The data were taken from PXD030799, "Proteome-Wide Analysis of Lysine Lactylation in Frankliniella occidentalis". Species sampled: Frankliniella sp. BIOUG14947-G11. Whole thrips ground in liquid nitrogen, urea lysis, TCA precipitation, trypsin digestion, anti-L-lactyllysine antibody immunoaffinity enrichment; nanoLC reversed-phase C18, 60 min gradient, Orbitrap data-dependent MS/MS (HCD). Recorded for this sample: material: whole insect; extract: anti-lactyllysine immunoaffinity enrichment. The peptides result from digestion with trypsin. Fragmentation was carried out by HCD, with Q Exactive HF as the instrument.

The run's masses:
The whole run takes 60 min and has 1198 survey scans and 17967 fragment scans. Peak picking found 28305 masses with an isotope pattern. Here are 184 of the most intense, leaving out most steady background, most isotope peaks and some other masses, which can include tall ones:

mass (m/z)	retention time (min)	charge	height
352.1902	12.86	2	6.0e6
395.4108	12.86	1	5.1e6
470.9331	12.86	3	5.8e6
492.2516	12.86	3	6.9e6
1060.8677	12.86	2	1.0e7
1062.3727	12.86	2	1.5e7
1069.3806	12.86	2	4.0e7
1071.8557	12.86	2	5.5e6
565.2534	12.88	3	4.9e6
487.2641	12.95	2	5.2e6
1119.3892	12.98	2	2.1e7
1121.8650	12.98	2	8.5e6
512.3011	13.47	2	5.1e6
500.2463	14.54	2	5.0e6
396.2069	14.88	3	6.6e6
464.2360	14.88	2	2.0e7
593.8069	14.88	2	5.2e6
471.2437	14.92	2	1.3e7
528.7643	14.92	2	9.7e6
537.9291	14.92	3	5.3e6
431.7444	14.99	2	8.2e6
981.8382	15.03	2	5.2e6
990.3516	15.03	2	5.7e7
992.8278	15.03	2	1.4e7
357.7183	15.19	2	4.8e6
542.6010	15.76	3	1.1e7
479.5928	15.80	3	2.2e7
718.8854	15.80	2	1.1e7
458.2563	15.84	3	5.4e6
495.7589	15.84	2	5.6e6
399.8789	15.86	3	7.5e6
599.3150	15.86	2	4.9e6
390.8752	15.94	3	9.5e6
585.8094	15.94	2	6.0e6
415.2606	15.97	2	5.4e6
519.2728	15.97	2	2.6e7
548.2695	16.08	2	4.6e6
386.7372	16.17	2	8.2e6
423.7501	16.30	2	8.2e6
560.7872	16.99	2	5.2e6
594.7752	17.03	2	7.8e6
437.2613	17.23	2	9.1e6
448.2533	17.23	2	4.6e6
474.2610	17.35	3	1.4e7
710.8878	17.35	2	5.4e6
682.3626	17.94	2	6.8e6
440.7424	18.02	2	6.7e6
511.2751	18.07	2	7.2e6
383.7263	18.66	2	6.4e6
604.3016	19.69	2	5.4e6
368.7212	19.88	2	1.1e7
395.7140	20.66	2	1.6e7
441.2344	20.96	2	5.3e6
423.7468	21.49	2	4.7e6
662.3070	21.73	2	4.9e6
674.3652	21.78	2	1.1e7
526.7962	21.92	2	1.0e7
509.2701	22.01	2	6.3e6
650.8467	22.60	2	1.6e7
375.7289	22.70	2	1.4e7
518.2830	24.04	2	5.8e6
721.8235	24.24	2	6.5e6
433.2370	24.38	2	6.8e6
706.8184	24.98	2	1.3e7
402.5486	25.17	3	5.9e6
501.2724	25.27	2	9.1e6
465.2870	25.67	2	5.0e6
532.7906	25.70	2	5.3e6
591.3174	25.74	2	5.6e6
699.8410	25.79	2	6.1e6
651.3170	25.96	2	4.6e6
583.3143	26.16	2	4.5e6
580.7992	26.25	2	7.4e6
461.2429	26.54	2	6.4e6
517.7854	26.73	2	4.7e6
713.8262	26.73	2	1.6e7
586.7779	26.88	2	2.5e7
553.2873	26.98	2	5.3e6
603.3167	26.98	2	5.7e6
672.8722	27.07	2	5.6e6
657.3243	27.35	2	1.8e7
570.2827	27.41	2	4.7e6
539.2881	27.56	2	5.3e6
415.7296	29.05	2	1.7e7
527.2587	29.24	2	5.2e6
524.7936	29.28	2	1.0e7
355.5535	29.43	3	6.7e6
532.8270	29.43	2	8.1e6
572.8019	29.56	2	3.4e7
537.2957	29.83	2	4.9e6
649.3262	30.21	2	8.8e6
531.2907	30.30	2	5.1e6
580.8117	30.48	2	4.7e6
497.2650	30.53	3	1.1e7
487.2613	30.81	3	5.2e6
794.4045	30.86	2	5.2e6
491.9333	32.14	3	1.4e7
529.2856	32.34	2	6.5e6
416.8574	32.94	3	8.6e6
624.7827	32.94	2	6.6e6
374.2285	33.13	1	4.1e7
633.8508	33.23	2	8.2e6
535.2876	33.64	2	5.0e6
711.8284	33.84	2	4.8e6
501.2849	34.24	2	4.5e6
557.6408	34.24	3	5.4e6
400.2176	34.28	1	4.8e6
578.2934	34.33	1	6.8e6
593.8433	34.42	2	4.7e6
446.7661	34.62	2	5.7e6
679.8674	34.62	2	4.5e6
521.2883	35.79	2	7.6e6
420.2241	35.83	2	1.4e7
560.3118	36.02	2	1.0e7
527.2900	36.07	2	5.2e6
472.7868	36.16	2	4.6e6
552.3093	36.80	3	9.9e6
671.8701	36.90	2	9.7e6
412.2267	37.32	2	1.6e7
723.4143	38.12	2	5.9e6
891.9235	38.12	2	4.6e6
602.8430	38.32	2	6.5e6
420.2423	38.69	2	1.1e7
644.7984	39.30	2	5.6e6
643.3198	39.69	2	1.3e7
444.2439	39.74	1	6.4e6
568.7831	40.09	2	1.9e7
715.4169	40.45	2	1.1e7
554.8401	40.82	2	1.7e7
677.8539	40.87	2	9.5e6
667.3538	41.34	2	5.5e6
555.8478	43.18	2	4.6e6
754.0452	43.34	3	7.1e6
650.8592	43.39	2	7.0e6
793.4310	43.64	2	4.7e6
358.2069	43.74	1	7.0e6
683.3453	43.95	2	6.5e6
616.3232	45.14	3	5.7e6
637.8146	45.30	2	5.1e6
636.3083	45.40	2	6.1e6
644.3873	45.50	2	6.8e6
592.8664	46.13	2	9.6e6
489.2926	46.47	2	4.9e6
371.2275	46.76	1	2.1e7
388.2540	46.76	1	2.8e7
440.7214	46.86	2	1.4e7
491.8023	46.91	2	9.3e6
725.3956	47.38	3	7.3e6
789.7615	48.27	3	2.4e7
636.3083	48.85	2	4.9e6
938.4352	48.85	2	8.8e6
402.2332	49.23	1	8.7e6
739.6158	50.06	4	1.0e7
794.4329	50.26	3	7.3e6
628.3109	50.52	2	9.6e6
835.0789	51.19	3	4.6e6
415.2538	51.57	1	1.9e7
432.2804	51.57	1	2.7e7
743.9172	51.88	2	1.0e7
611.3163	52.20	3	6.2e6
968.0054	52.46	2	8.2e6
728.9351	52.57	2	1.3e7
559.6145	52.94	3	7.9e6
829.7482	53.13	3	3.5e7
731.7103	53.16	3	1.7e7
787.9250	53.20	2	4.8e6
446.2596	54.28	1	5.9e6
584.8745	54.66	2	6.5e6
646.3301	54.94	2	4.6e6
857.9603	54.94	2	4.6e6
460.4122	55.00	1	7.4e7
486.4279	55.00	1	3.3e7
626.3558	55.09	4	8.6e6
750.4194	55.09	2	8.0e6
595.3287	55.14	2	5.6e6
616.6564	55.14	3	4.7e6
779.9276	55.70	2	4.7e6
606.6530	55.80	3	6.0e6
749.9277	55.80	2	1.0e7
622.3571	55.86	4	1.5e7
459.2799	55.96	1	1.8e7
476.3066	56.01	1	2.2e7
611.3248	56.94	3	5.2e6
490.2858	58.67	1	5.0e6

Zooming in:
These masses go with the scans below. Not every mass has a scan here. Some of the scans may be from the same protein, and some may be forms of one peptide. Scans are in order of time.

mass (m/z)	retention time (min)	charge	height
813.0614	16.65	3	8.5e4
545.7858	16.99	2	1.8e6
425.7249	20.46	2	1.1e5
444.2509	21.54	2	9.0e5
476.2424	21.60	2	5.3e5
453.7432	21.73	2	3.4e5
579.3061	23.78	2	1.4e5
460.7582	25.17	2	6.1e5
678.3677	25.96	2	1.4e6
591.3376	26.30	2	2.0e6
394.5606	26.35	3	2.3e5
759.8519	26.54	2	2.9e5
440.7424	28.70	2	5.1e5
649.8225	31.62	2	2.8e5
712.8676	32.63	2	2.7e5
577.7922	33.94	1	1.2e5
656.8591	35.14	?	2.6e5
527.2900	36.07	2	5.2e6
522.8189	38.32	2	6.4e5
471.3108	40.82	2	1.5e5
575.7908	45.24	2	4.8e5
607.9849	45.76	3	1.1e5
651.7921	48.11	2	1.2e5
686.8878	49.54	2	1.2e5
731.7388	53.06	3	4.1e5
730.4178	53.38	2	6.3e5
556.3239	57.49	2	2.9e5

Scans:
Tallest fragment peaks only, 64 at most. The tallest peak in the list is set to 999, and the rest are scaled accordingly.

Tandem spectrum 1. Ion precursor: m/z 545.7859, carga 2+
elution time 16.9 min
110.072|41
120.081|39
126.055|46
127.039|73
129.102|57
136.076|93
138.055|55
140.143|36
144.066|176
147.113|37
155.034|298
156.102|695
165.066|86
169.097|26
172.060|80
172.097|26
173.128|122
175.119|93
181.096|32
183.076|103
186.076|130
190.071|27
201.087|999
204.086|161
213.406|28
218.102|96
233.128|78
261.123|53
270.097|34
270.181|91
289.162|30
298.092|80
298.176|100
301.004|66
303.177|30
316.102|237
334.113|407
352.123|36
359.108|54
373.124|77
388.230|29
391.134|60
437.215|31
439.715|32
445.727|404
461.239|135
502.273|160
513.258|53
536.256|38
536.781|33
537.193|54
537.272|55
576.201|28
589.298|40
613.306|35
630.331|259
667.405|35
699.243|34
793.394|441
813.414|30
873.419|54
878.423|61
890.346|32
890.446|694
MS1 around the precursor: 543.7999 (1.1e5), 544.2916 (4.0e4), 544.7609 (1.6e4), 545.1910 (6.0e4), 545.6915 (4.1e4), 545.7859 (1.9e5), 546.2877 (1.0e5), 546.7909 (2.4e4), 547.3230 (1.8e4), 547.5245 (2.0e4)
Peak identities: imm(Y) = 136.076, a1 = 173.128, y1 = 175.119, a2 = 270.181, y2 = 289.162, b2 = 298.176, y3 = 388.230, y7-NH3^2 = 437.215, y7^2 = 445.727, b3 = 461.239, y4 = 502.273, prec-H2O^2 = 536.781, prec-NH3^2 = 537.272, b4 = 589.298, y5-NH3 = 613.306, y5 = 630.331, y6 = 793.394, y7-NH3 = 873.419, y7 = 890.446
Proposed peptide: K[+72.0211]PYQNVNR (prob. 0.90)

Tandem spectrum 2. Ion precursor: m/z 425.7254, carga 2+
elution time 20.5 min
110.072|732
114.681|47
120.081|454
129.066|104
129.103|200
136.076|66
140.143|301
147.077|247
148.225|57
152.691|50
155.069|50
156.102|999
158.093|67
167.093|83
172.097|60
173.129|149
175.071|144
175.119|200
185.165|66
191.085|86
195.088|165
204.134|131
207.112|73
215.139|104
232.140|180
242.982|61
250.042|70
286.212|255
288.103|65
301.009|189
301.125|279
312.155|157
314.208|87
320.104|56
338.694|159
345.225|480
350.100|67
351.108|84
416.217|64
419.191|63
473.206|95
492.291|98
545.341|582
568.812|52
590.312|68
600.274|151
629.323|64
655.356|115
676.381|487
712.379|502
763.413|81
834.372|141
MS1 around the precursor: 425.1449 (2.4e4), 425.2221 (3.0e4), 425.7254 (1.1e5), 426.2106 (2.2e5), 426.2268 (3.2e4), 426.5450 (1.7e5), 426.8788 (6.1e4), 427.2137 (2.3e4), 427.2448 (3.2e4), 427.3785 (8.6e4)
Peak identities: a2 = 147.077, y1-NH3 = 158.093, b2 = 175.071, y1 = 175.119, y2 = 232.140, b3-H2O = 288.103, y5^2 = 338.694, y3 = 345.225, y4 = 545.341, y5 = 676.381, y6 = 763.413
Proposed peptide: SSMK[+72.0211]IGR (prob. 0.90)

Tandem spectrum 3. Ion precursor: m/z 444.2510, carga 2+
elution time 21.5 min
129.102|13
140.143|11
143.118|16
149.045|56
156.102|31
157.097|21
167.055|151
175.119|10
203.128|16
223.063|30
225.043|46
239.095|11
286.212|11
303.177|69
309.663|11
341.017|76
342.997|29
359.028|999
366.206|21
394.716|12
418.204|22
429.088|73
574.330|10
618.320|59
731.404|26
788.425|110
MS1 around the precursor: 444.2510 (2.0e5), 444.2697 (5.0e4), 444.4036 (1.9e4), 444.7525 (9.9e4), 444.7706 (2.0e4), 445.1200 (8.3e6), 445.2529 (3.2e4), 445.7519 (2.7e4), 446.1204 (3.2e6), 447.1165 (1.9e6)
Peak identities: a2 = 129.102, b2 = 157.097, y1 = 175.119, y2 = 303.177, y4^2 = 309.663, y5^2 = 366.206, y6^2 = 394.716, y3 = 418.204, y4 = 618.320, y5 = 731.404, y6 = 788.425
Proposed peptide: VGLK[+72.0211]DQR (prob. 0.90)

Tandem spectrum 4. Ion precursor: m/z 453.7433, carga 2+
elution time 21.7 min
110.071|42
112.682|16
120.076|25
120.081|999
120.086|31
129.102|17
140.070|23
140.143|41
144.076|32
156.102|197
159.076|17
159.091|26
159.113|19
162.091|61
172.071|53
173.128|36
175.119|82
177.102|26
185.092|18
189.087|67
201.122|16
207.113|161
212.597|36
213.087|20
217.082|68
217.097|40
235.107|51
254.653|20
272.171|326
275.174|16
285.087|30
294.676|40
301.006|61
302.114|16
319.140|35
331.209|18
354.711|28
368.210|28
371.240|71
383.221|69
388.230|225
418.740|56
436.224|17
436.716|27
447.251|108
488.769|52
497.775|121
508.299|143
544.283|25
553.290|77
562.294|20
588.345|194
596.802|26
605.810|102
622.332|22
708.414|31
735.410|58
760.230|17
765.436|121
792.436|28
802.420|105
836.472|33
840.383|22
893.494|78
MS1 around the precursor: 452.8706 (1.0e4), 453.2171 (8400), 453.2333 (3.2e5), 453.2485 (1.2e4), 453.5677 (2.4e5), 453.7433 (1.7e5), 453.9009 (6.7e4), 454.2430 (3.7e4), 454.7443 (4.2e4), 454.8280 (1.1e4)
Peak identities: imm(F) = 120.081, a2 = 144.076, b2 = 172.071, y1 = 175.119, y5^2 = 294.676, b3-NH3 = 302.114, b3 = 319.140, y3 = 331.209, y6^2 = 368.210, y4 = 388.230, y5 = 588.345, y6 = 735.410, y7 = 792.436
Proposed peptide: NGFK[+72.0211]GGVR (prob. 0.90)

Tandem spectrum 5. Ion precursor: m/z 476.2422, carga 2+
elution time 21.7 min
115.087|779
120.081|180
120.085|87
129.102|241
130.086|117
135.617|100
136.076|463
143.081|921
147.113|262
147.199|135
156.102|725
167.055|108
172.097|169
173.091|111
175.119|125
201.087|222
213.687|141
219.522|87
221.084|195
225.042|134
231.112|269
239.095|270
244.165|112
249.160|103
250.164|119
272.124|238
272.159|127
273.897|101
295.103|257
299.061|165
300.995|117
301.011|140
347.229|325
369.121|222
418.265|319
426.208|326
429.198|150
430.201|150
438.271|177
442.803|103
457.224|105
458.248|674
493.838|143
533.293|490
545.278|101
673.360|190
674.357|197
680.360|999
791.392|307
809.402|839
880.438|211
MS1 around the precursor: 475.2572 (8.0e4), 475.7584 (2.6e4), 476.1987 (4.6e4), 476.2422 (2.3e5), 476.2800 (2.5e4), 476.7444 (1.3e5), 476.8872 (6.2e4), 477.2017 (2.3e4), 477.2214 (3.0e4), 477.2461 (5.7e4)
Peak identities: a2 = 115.087, imm(F) = 120.081, y1-H2O = 129.102, y1-NH3 = 130.086, b2 = 143.081, y1 = 147.113, int AE-CO = 173.091, int AE = 201.087, int AK[+72.0211]-CO = 244.165, b3 = 272.124, int AK[+72.0211] = 272.159, y2 = 347.229, y3 = 418.265, y4 = 533.293, y5 = 680.360, y6-H2O = 791.392, y6 = 809.402, y7 = 880.438
Proposed peptide: AAEFDAK[+72.0211]K (prob. 0.90)

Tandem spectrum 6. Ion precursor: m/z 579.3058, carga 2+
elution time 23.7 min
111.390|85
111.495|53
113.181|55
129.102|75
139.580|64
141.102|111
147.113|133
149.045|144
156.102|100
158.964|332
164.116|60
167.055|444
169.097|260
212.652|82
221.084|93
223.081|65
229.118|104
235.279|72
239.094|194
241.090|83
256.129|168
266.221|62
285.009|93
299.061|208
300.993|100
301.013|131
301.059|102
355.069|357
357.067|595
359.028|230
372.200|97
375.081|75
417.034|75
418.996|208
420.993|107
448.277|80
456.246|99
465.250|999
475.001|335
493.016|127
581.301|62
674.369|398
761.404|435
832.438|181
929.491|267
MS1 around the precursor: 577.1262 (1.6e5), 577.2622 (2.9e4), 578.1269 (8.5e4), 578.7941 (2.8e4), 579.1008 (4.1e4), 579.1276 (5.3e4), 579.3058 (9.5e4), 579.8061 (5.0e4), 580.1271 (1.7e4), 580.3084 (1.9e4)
Peak identities: y1-H2O = 129.102, y1 = 147.113, b2 = 229.118, int PAS = 256.129, y6-H2O^2 = 372.200, y3 = 448.277, y8-H2O^2 = 456.246, y8^2 = 465.250, y5 = 674.369, y6 = 761.404, y7 = 832.438, y8 = 929.491
Proposed peptide: LDPASPETK[+72.0211]K (prob. 0.90)

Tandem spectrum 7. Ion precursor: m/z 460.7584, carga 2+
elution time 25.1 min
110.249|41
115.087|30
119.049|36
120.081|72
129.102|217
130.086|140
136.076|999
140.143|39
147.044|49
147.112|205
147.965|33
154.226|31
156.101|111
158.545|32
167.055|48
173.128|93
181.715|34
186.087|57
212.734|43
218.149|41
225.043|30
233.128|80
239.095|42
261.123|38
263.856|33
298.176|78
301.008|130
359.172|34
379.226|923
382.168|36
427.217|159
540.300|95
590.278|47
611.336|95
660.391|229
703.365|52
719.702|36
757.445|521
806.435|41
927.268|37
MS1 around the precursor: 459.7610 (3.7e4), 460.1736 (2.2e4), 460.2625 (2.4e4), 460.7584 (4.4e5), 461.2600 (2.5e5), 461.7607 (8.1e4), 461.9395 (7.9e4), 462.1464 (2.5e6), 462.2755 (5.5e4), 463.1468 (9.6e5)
Peak identities: y1-H2O = 129.102, y1-NH3 = 130.086, imm(Y) = 136.076, y1 = 147.112, y2 = 218.149, a2 = 233.128, b2 = 261.123, int PK[+72.0211] = 298.176, y6^2 = 379.226, int PK[+72.0211]E = 427.217, int PK[+72.0211]EL = 540.300, b4 = 590.278, int PK[+72.0211]ELA = 611.336, y5 = 660.391, b5 = 703.365, y6 = 757.445
Proposed peptide: YPK[+72.0211]ELAK (prob. 0.85); or something unlisted (prob. 0.15)

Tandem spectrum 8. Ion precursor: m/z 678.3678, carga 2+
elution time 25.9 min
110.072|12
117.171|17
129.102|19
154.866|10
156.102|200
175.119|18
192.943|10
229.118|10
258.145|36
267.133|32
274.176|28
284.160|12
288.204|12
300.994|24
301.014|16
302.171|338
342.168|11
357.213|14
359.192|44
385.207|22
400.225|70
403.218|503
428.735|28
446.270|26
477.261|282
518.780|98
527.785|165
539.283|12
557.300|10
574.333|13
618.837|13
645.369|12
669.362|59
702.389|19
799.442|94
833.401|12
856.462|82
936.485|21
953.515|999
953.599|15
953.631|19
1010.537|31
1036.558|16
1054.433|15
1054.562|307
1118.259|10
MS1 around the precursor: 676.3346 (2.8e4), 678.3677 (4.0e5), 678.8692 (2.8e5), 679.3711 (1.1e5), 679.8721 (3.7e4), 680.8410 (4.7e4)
Peak identities: y1 = 175.119, a2 = 274.176, b2-H2O = 284.160, y2 = 288.204, b2 = 302.171, b3-H2O = 385.207, y8^2 = 400.225, b3 = 403.218, y9^2 = 428.735, y4 = 446.270, y10^2 = 477.261, y11-H2O^2 = 518.780, y11^2 = 527.785, b5-H2O = 539.283, y5 = 574.333, y12-H2O^2 = 618.837, y6 = 645.369, prec-H2O^2 = 669.362, y7 = 702.389, y8 = 799.442, y9 = 856.462, y10-NH3 = 936.485, y10 = 953.515, y11-H2O = 1036.558, y11 = 1054.562
Proposed peptide: TK[+72.0211]TPGPGAQSALR (prob. 0.90)

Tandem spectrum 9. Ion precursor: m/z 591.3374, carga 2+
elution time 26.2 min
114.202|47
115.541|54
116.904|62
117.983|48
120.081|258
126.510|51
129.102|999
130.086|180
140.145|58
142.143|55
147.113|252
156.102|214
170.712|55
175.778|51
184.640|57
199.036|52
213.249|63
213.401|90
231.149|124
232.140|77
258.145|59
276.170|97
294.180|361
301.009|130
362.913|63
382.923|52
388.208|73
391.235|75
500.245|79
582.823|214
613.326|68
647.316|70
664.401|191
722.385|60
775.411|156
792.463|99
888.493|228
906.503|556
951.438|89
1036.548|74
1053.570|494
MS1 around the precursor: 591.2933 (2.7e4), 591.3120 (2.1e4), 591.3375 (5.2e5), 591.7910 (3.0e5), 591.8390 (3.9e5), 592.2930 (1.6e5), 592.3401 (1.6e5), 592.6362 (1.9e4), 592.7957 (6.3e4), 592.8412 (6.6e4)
Peak identities: imm(F) = 120.081, y1-H2O = 129.102, y1-NH3 = 130.086, y1 = 147.113, int GK[+72.0211] = 258.145, b2 = 276.170, y2 = 294.180, b6^2 = 388.208, int NQGK[+72.0211] = 500.245, prec-NH3^2 = 582.823, y5 = 664.401, b6 = 775.411, y6 = 792.463, b7 = 888.493, y7 = 906.503, y8-NH3 = 1036.548, y8 = 1053.570
Proposed peptide: KFNQGK[+72.0211]IFK (prob. 0.85); or something unlisted (prob. 0.15)

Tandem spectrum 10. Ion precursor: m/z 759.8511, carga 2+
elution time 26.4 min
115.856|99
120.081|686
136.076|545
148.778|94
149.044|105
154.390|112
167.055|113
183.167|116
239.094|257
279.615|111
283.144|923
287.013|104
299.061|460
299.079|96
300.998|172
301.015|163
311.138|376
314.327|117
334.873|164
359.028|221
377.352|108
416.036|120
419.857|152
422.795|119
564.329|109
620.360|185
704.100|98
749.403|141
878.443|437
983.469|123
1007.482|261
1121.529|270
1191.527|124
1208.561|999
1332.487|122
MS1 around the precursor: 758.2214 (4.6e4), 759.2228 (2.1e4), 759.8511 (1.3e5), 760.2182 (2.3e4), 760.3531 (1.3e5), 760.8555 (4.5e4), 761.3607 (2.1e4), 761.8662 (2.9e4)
Peak identities: imm(F) = 120.081, imm(Y) = 136.076, a2 = 283.144, b2 = 311.138, y5 = 620.360, y6 = 749.403, y7 = 878.443, y8 = 1007.482, y9 = 1121.529, y10-NH3 = 1191.527, y10 = 1208.561
Proposed peptide: FYSNEEESK[+72.0211]SVK (prob. 0.50); or FYSNEEESKSVK[+72.0211] (prob. 0.40)

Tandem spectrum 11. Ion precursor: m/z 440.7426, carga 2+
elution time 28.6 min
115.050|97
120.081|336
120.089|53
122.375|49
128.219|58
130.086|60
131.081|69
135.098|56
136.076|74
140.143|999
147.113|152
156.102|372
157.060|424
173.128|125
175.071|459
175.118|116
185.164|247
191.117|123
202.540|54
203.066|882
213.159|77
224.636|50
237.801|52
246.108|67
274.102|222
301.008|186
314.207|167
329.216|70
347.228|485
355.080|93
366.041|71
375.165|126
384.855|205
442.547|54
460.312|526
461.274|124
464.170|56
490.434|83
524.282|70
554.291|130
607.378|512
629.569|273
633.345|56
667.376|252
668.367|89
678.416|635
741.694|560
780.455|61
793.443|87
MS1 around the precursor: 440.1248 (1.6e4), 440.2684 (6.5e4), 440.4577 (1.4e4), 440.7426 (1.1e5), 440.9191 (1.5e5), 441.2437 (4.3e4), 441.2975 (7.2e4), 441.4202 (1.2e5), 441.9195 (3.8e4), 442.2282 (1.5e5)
Peak identities: imm(F) = 120.081, y1-NH3 = 130.086, y1 = 147.113, a2 = 175.071, b2 = 203.066, a3 = 246.108, b3 = 274.102, int LK[+72.0211] = 314.207, y2-H2O = 329.216, y2 = 347.228, y3 = 460.312, int FLK[+72.0211] = 461.274, y4 = 607.378, y5 = 678.416, y6 = 793.443
Proposed peptide: SDAFLK[+72.0211]K (prob. 0.75); or something unlisted (prob. 0.25)

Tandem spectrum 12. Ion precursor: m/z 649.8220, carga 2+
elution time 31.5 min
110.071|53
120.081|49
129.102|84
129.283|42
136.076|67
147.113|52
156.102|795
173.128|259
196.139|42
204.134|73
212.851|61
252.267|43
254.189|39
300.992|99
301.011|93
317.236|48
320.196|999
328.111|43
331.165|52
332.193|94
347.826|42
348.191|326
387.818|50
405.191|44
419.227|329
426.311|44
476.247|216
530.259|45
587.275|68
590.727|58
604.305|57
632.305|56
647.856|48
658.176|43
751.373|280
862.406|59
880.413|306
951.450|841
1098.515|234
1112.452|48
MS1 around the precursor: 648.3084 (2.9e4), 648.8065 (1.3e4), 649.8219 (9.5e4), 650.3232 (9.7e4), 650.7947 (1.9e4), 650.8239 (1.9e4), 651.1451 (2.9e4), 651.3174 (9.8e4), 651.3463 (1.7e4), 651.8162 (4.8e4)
Peak identities: imm(F) = 120.081, y1-H2O = 129.102, y1 = 147.113, a1 = 173.128, y2 = 204.134, a2 = 320.196, b2-NH3 = 331.165, y3 = 332.193, b2 = 348.191, b3 = 419.227, y5 = 476.247, b4-H2O = 530.259, y6-NH3 = 587.275, y6 = 604.305, y7 = 751.373, b7-H2O = 862.406, b7 = 880.413, y9 = 951.450, y10 = 1098.515
Proposed peptide: K[+72.0211]FAEFQGSQGK (prob. 0.90)

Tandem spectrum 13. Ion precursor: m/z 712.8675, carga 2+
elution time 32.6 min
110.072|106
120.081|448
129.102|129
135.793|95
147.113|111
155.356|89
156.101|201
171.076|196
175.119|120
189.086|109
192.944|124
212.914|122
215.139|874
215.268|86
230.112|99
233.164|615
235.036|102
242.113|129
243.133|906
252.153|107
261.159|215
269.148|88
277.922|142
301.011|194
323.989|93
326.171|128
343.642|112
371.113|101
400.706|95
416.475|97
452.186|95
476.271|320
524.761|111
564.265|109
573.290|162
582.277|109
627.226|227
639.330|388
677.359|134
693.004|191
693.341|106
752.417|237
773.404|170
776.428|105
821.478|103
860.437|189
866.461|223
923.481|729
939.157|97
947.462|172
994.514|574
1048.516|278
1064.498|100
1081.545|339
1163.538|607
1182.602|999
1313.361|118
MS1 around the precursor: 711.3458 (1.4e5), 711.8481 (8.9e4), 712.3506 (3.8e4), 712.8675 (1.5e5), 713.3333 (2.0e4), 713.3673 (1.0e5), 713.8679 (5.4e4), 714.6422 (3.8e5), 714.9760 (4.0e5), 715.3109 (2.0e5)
Peak identities: y1-H2O = 129.102, y1 = 147.113, int TS-H2O = 171.076, int TS = 189.086, a2 = 215.139, b2 = 243.133, b3-H2O = 326.171, y3 = 476.271, y4 = 639.330, y5 = 752.417, y6 = 866.461, y7 = 923.481, y8 = 994.514, y9 = 1081.545, y10 = 1182.602
Proposed peptide: LETSAGNLYK[+72.0211]EK (prob. 0.90)

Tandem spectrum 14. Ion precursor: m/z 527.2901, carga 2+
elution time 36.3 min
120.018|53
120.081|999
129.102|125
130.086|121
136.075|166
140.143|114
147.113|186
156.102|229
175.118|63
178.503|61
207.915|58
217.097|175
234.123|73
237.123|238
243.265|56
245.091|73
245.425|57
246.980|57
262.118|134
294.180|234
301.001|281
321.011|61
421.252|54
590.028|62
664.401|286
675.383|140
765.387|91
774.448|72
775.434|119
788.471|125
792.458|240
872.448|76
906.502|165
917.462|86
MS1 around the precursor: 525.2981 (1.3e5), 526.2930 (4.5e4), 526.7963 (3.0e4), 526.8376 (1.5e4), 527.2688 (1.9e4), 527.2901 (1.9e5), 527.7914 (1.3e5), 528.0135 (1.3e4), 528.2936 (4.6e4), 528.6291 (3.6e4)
Relative to scan 9, this peptide measures about 128.09 Da lighter. Recurring here: scan 9's y1, y2, y5, y6 and y7.
Peak identities: imm(F) = 120.081, y1-H2O = 129.102, y1-NH3 = 130.086, y1 = 147.113, a2 = 234.123, b2-NH3 = 245.091, b2 = 262.118, y2 = 294.180, y5 = 664.401, y6-NH3 = 775.434, y6 = 792.458, y7 = 906.502
Proposed peptide: FNQGK[+72.0211]IFK (prob. 0.90)

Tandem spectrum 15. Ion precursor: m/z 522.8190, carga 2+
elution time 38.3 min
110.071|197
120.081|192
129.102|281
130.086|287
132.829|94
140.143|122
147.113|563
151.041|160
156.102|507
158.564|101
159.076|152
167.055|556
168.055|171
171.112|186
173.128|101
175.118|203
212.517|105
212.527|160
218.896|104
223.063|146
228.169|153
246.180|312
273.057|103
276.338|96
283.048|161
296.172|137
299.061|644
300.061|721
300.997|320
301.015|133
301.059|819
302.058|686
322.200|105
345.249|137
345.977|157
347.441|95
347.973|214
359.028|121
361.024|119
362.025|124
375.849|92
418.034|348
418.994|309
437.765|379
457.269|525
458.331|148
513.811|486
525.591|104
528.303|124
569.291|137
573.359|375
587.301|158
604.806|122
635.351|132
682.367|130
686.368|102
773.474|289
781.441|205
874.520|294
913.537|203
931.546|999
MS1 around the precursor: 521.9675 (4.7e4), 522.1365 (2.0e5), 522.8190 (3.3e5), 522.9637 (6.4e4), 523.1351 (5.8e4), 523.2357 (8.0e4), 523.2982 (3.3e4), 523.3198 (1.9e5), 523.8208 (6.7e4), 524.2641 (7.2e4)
Peak identities: y1-H2O = 129.102, y1-NH3 = 130.086, y1 = 147.113, b2 = 171.112, y2-H2O = 228.169, y2 = 246.180, y3 = 345.249, y7^2 = 437.765, y8-H2O^2 = 457.269, y4 = 458.331, prec-H2O^2 = 513.811, int K[+72.0211]DLV = 528.303, b5-H2O = 569.291, y5 = 573.359, b5 = 587.301, b6-H2O = 682.367, y6 = 773.474, b7-H2O = 781.441, y7 = 874.520, y8-H2O = 913.537, y8 = 931.546
Proposed peptide: LGTK[+72.0211]DLVVK (prob. 0.90)

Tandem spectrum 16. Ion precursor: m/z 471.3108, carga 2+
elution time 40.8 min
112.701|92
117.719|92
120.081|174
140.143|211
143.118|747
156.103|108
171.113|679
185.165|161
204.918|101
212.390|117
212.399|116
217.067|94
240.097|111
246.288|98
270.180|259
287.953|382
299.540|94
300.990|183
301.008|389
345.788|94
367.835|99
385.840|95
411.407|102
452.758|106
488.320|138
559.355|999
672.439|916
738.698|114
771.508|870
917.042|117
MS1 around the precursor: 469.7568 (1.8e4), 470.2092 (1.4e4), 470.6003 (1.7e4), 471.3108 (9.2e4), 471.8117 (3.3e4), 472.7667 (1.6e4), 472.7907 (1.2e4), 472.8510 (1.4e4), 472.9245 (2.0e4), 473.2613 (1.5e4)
Peak identities: a2 = 143.118, b2 = 171.113, b3 = 270.180, y3 = 488.320, y4 = 559.355, y5 = 672.439, y6 = 771.508
Proposed peptide: AVVLAK[+72.0211]LR (prob. 0.90)

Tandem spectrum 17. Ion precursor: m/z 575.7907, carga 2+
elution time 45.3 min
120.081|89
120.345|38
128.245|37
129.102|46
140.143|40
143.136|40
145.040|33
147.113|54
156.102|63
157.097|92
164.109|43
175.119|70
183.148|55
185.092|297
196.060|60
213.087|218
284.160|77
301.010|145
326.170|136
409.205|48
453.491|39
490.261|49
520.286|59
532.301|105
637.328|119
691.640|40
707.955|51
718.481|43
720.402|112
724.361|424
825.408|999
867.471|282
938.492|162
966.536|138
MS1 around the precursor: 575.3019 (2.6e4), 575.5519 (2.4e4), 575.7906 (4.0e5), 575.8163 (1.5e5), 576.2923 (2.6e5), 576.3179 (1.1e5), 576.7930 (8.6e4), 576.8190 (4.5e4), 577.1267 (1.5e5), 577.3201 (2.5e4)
Peak identities: imm(F) = 120.081, y1 = 175.119, a2 = 185.092, b2 = 213.087, b3 = 326.170, b4-H2O = 409.205, y3 = 490.261, y4 = 637.328, y5 = 724.361, y6 = 825.408, y7 = 938.492
Proposed peptide: DPITSFK[+72.0211]DR (prob. 0.90)

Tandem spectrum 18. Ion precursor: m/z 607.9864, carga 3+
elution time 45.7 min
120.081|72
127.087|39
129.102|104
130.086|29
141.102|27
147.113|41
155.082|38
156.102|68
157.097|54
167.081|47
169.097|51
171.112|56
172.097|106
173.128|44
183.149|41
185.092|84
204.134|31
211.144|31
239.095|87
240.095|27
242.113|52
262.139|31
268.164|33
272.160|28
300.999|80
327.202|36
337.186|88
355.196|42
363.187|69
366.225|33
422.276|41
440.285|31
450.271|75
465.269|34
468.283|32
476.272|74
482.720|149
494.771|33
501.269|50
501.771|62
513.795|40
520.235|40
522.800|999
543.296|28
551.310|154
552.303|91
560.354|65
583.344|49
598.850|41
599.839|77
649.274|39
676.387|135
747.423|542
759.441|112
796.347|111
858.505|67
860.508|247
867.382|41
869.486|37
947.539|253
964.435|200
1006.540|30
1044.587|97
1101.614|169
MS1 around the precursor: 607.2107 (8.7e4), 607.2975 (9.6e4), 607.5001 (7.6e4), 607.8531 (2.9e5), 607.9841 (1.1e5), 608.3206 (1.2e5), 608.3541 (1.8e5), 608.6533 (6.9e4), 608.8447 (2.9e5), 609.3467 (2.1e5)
Peak identities: imm(F) = 120.081, y1-H2O = 129.102, y1-NH3 = 130.086, y1 = 147.113, y2 = 204.134, y9^2 = 482.720, y5 = 520.235, y6 = 649.274, y7 = 796.347, y8 = 867.382, y9 = 964.435
Proposed peptide: K[+86.0368]FPLGKVPAFESNDGK isolated at M+2 (prob. 0.35); or something unlisted (prob. 0.65)

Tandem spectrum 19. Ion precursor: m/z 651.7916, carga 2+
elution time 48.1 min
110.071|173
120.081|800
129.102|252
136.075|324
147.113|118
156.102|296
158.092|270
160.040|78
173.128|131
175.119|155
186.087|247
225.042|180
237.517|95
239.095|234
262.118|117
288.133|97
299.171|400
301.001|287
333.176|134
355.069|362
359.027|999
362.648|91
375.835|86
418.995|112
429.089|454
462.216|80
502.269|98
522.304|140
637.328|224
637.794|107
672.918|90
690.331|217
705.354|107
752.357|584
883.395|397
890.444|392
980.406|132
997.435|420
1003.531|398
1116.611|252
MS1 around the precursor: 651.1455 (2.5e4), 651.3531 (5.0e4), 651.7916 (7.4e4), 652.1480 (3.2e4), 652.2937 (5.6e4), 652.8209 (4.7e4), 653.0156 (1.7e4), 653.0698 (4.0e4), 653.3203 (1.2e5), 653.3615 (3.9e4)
Peak identities: imm(F) = 120.081, y1-NH3 = 158.092, y1 = 175.119, b3-H2O = 288.133, y3 = 522.304, y4 = 637.328, y5 = 752.357, y6 = 883.395, y7-NH3 = 980.406, y7 = 997.435
Proposed peptide: GTFNMDDFK[+72.0211]R (prob. 0.75); or something unlisted (prob. 0.25)

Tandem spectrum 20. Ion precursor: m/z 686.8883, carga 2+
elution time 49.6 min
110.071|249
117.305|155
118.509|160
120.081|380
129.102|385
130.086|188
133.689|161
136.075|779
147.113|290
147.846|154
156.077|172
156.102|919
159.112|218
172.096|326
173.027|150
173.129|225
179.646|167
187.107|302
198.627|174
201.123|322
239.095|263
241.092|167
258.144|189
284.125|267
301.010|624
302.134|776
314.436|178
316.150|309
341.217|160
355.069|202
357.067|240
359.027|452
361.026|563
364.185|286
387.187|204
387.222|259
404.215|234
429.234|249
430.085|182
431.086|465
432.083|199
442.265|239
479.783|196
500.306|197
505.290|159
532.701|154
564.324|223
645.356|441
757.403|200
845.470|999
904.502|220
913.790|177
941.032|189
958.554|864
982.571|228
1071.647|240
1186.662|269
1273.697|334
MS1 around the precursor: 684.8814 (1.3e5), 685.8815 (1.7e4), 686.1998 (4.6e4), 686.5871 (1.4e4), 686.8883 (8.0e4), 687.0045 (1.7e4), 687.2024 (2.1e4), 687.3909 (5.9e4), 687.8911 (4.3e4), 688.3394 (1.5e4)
Peak identities: y1-H2O = 129.102, y1-NH3 = 130.086, y1 = 147.113, a2 = 159.112, b2 = 187.107, y2-H2O = 258.144, b3-H2O = 284.125, b3 = 302.134, int SDL = 316.150, y3-NH3 = 387.187, y3 = 404.215, int SDLL = 429.234, int LK[+72.0211]Q = 442.265, y7^2 = 479.783, y5 = 645.356, y6 = 845.470, y7 = 958.554, y8 = 1071.647, y9 = 1186.662, y10 = 1273.697
Proposed peptide: VSDLLK[+72.0211]QLQEK (prob. 0.90)

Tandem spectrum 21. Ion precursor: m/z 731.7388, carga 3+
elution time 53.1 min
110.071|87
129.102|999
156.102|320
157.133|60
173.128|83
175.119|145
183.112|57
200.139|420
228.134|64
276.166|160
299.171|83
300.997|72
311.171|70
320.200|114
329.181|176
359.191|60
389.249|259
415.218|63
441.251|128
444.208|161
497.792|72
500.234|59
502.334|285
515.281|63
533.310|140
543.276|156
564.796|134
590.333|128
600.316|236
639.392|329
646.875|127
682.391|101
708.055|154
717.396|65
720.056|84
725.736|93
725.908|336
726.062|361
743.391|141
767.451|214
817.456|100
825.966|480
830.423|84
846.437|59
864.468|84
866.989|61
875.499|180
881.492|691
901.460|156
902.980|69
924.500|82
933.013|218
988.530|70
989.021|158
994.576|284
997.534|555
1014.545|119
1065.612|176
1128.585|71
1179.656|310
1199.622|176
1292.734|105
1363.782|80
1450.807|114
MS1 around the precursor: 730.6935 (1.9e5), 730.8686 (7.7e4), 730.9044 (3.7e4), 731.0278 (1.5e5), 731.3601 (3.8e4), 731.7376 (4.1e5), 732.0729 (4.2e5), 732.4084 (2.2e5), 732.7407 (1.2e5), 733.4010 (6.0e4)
Peak identities: imm(H) = 110.071, y1 = 175.119, b2-NH3 = 183.112, b2 = 200.139, int LN = 228.134, y2 = 276.166, int ALN = 299.171, b3-H2O = 311.171, y5^2 = 320.200, b3 = 329.181, int K[+72.0211]SA = 359.191, y3 = 389.249, int DVK[+72.0211] = 415.218, y7^2 = 441.251, b4 = 444.208, y8^2 = 497.792, y4 = 502.334, a5 = 515.281, y9^2 = 533.310, b5 = 543.276, b10^2 = 564.796, y10^2 = 590.333, b11^2 = 600.316, y5 = 639.392, y11^2 = 646.875, y12^2 = 682.391, y18^3 = 708.055, y13-NH3^2 = 717.396, prec-H2O^3 = 725.736, y13^2 = 725.908, prec-NH3^3 = 726.062, b6 = 743.391, y6 = 767.451, y14-NH3^2 = 817.456, y14^2 = 825.966, b7 = 830.423, b15^2 = 846.437, y7-NH3 = 864.468, y15-NH3^2 = 866.989, y15^2 = 875.499, y7 = 881.492, b8 = 901.460, b16^2 = 902.980, y16-NH3^2 = 924.500, y16^2 = 933.013, y17-H2O^2 = 988.530, y17-NH3^2 = 989.021, y8 = 994.576, y17^2 = 997.534, b9 = 1014.545, y9 = 1065.612, b10 = 1128.585, y10 = 1179.656, b11 = 1199.622, y11 = 1292.734, y12 = 1363.782, y13 = 1450.807
Proposed peptide: AKEDVK[+72.0211]SALNALNQHLLTR (prob. 0.90)

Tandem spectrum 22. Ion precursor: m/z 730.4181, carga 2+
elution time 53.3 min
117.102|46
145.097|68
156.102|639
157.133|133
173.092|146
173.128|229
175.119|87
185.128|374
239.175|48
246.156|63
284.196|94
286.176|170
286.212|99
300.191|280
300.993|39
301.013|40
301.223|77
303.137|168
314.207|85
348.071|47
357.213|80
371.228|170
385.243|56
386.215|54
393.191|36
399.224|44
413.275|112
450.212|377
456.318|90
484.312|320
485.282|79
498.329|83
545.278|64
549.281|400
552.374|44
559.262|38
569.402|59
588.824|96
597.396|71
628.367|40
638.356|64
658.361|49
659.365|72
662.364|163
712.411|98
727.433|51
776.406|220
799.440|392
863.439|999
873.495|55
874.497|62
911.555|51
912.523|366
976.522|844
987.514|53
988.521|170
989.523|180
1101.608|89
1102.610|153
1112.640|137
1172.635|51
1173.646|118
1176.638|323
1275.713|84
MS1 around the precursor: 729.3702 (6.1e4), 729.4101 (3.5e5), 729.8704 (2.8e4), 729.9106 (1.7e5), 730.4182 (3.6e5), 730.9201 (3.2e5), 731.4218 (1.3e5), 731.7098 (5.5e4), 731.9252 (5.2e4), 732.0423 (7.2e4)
Peak identities: a2 = 157.133, y1 = 175.119, b2 = 185.128, y2 = 246.156, b3 = 284.196, int K[+72.0211]L-CO = 286.212, int VK[+72.0211] = 300.191, int K[+72.0211]L = 314.207, int AVK[+72.0211] = 371.228, y4-CH4SO = 386.215, y3 = 393.191, int VK[+72.0211]L = 413.275, y4 = 450.212, a4 = 456.318, b4 = 484.312, y5-CH4SO = 485.282, y5 = 549.281, a5 = 569.402, y10^2 = 588.824, b5 = 597.396, y11^2 = 638.356, y6 = 662.364, y7-CH4SO = 712.411, y7 = 776.406, y8-CH4SO = 799.440, y8 = 863.439, b8 = 911.555, y9-CH4SO = 912.523, y9 = 976.522, y10-CH4SO = 1112.640, y10 = 1176.638, y11 = 1275.713
Proposed peptide: LAVK[+72.0211]LSNIVGM[+15.9949]AR (prob. 0.90)

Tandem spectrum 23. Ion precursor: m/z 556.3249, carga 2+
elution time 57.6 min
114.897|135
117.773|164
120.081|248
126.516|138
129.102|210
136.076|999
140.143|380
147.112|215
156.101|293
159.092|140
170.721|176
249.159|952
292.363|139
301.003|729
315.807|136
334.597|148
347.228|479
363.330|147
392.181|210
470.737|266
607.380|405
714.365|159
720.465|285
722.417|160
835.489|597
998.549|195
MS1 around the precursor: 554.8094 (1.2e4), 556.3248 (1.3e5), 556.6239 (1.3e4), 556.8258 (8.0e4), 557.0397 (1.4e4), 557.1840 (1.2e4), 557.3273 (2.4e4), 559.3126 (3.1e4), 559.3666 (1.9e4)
Peak identities: imm(F) = 120.081, y1-H2O = 129.102, imm(Y) = 136.076, y1 = 147.112, a2 = 249.159, y2 = 347.228, b3 = 392.181, y4 = 607.380, y5 = 720.465, y6 = 835.489, y7 = 998.549
Proposed peptide: LYDLFLK[+72.0211]K (prob. 0.90)

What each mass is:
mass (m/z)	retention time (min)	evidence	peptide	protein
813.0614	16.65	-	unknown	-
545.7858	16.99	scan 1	K[+72.0211]PYQNVNR	Elongation factor 1-gamma (A0A6J1S7G2)
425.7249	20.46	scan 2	SSMK[+72.0211]IGR	40S ribosomal protein S14a (A0A6J1T6P7)
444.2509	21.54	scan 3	VGLK[+72.0211]DQR	Succinate--CoA ligase [ADP-forming] subunit beta, mitochondrial (A0A6J1SCT2)
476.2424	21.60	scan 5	AAEFDAK[+72.0211]K	Elongation factor 1-gamma (A0A6J1S7G2)
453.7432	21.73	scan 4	NGFK[+72.0211]GGVR	Succinate--CoA ligase [ADP-forming] subunit beta, mitochondrial (A0A6J1SCT2)
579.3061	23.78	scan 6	LDPASPETK[+72.0211]K	Elongation factor 1-gamma (A0A6J1S7G2)
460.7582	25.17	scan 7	YPK[+72.0211]ELAK	Elongation factor 1-gamma (A0A6J1S7G2)
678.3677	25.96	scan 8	TK[+72.0211]TPGPGAQSALR	40S ribosomal protein S14a (A0A6J1T6P7)
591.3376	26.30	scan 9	KFNQGK[+72.0211]IFK	Elongation factor 1-gamma (A0A6J1S7G2)
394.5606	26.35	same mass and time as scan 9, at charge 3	KFNQGK[+72.0211]IFK	Elongation factor 1-gamma (A0A6J1S7G2)
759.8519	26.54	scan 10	FYSNEEESK[+72.0211]SVK (site uncertain)	Elongation factor 1-gamma (A0A6J1S7G2)
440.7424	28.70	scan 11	SDAFLK[+72.0211]K (uncertain)	Elongation factor 1-gamma (A0A6J1S7G2), if the peptide is right
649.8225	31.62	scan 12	K[+72.0211]FAEFQGSQGK	Elongation factor 1-gamma (A0A6J1S7G2)
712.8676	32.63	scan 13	LETSAGNLYK[+72.0211]EK	Pyruvate dehydrogenase E1 component subunit alpha (A0A6J1SRQ8)
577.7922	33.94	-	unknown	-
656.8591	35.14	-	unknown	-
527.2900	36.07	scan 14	FNQGK[+72.0211]IFK	Elongation factor 1-gamma (A0A6J1S7G2)
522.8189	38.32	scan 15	LGTK[+72.0211]DLVVK	Succinate--CoA ligase [ADP-forming] subunit beta, mitochondrial (A0A6J1SCT2)
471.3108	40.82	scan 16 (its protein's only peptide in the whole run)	AVVLAK[+72.0211]LR	UDP-glucuronosyltransferase (A0A9C6XB24) (rests on one peptide)
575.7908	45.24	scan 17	DPITSFK[+72.0211]DR	Pyruvate dehydrogenase E1 component subunit alpha (A0A6J1SRQ8)
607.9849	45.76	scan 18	K[+86.0368]FPLGKVPAFESNDGK isolated at M+2 (only a guess)	Elongation factor 1-gamma (A0A6J1S7G2), if the peptide is right
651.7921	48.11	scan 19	GTFNMDDFK[+72.0211]R (uncertain)	Elongation factor 1-gamma (A0A6J1S7G2), if the peptide is right
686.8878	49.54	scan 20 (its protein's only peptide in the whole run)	VSDLLK[+72.0211]QLQEK	Uncharacterized protein LOC113202601 (A0A6J1S1K6) (rests on one peptide)
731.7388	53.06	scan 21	AKEDVK[+72.0211]SALNALNQHLLTR	Elongation factor 1-gamma (A0A6J1S7G2)
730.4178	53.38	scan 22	LAVK[+72.0211]LSNIVGM[+15.9949]AR	Succinate--CoA ligase [ADP-forming] subunit beta, mitochondrial (A0A6J1SCT2)
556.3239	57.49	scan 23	LYDLFLK[+72.0211]K	Succinate--CoA ligase [ADP-forming] subunit beta, mitochondrial (A0A6J1SCT2)

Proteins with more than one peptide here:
- Scans 1, 5, 6, 7, 9, 10, 12, 14 and 21: 9 peptides of Elongation factor 1-gamma (LOC113205514, A0A6J1S7G2, Frankliniella occidentalis). These scans cover residues 128-146, 179-186, 210-227, 289-300, 320-326, 394-403 and 420-428 of its 428 residues. Scans 11, 18 and 19 may belong here too.
- Scans 2 and 8: 2 peptides of 40S ribosomal protein S14a (LOC113211970, A0A6J1T6P7, Frankliniella occidentalis). These scans cover residues 105-117 and 122-128 of its 151 residues.
- Scans 3, 4, 15, 22 and 23: 5 peptides of Succinate--CoA ligase [ADP-forming] subunit beta, mitochondrial (LOC113205147, A0A6J1SCT2, Frankliniella occidentalis). These scans cover residues 77-85, 100-107, 213-219, 229-236 and 425-437 of its 449 residues.
- Scans 13 and 17: 2 peptides of Pyruvate dehydrogenase E1 component subunit alpha (LOC113210289, A0A6J1SRQ8, Frankliniella occidentalis). These scans cover residues 73-84 and 314-322 of its 394 residues.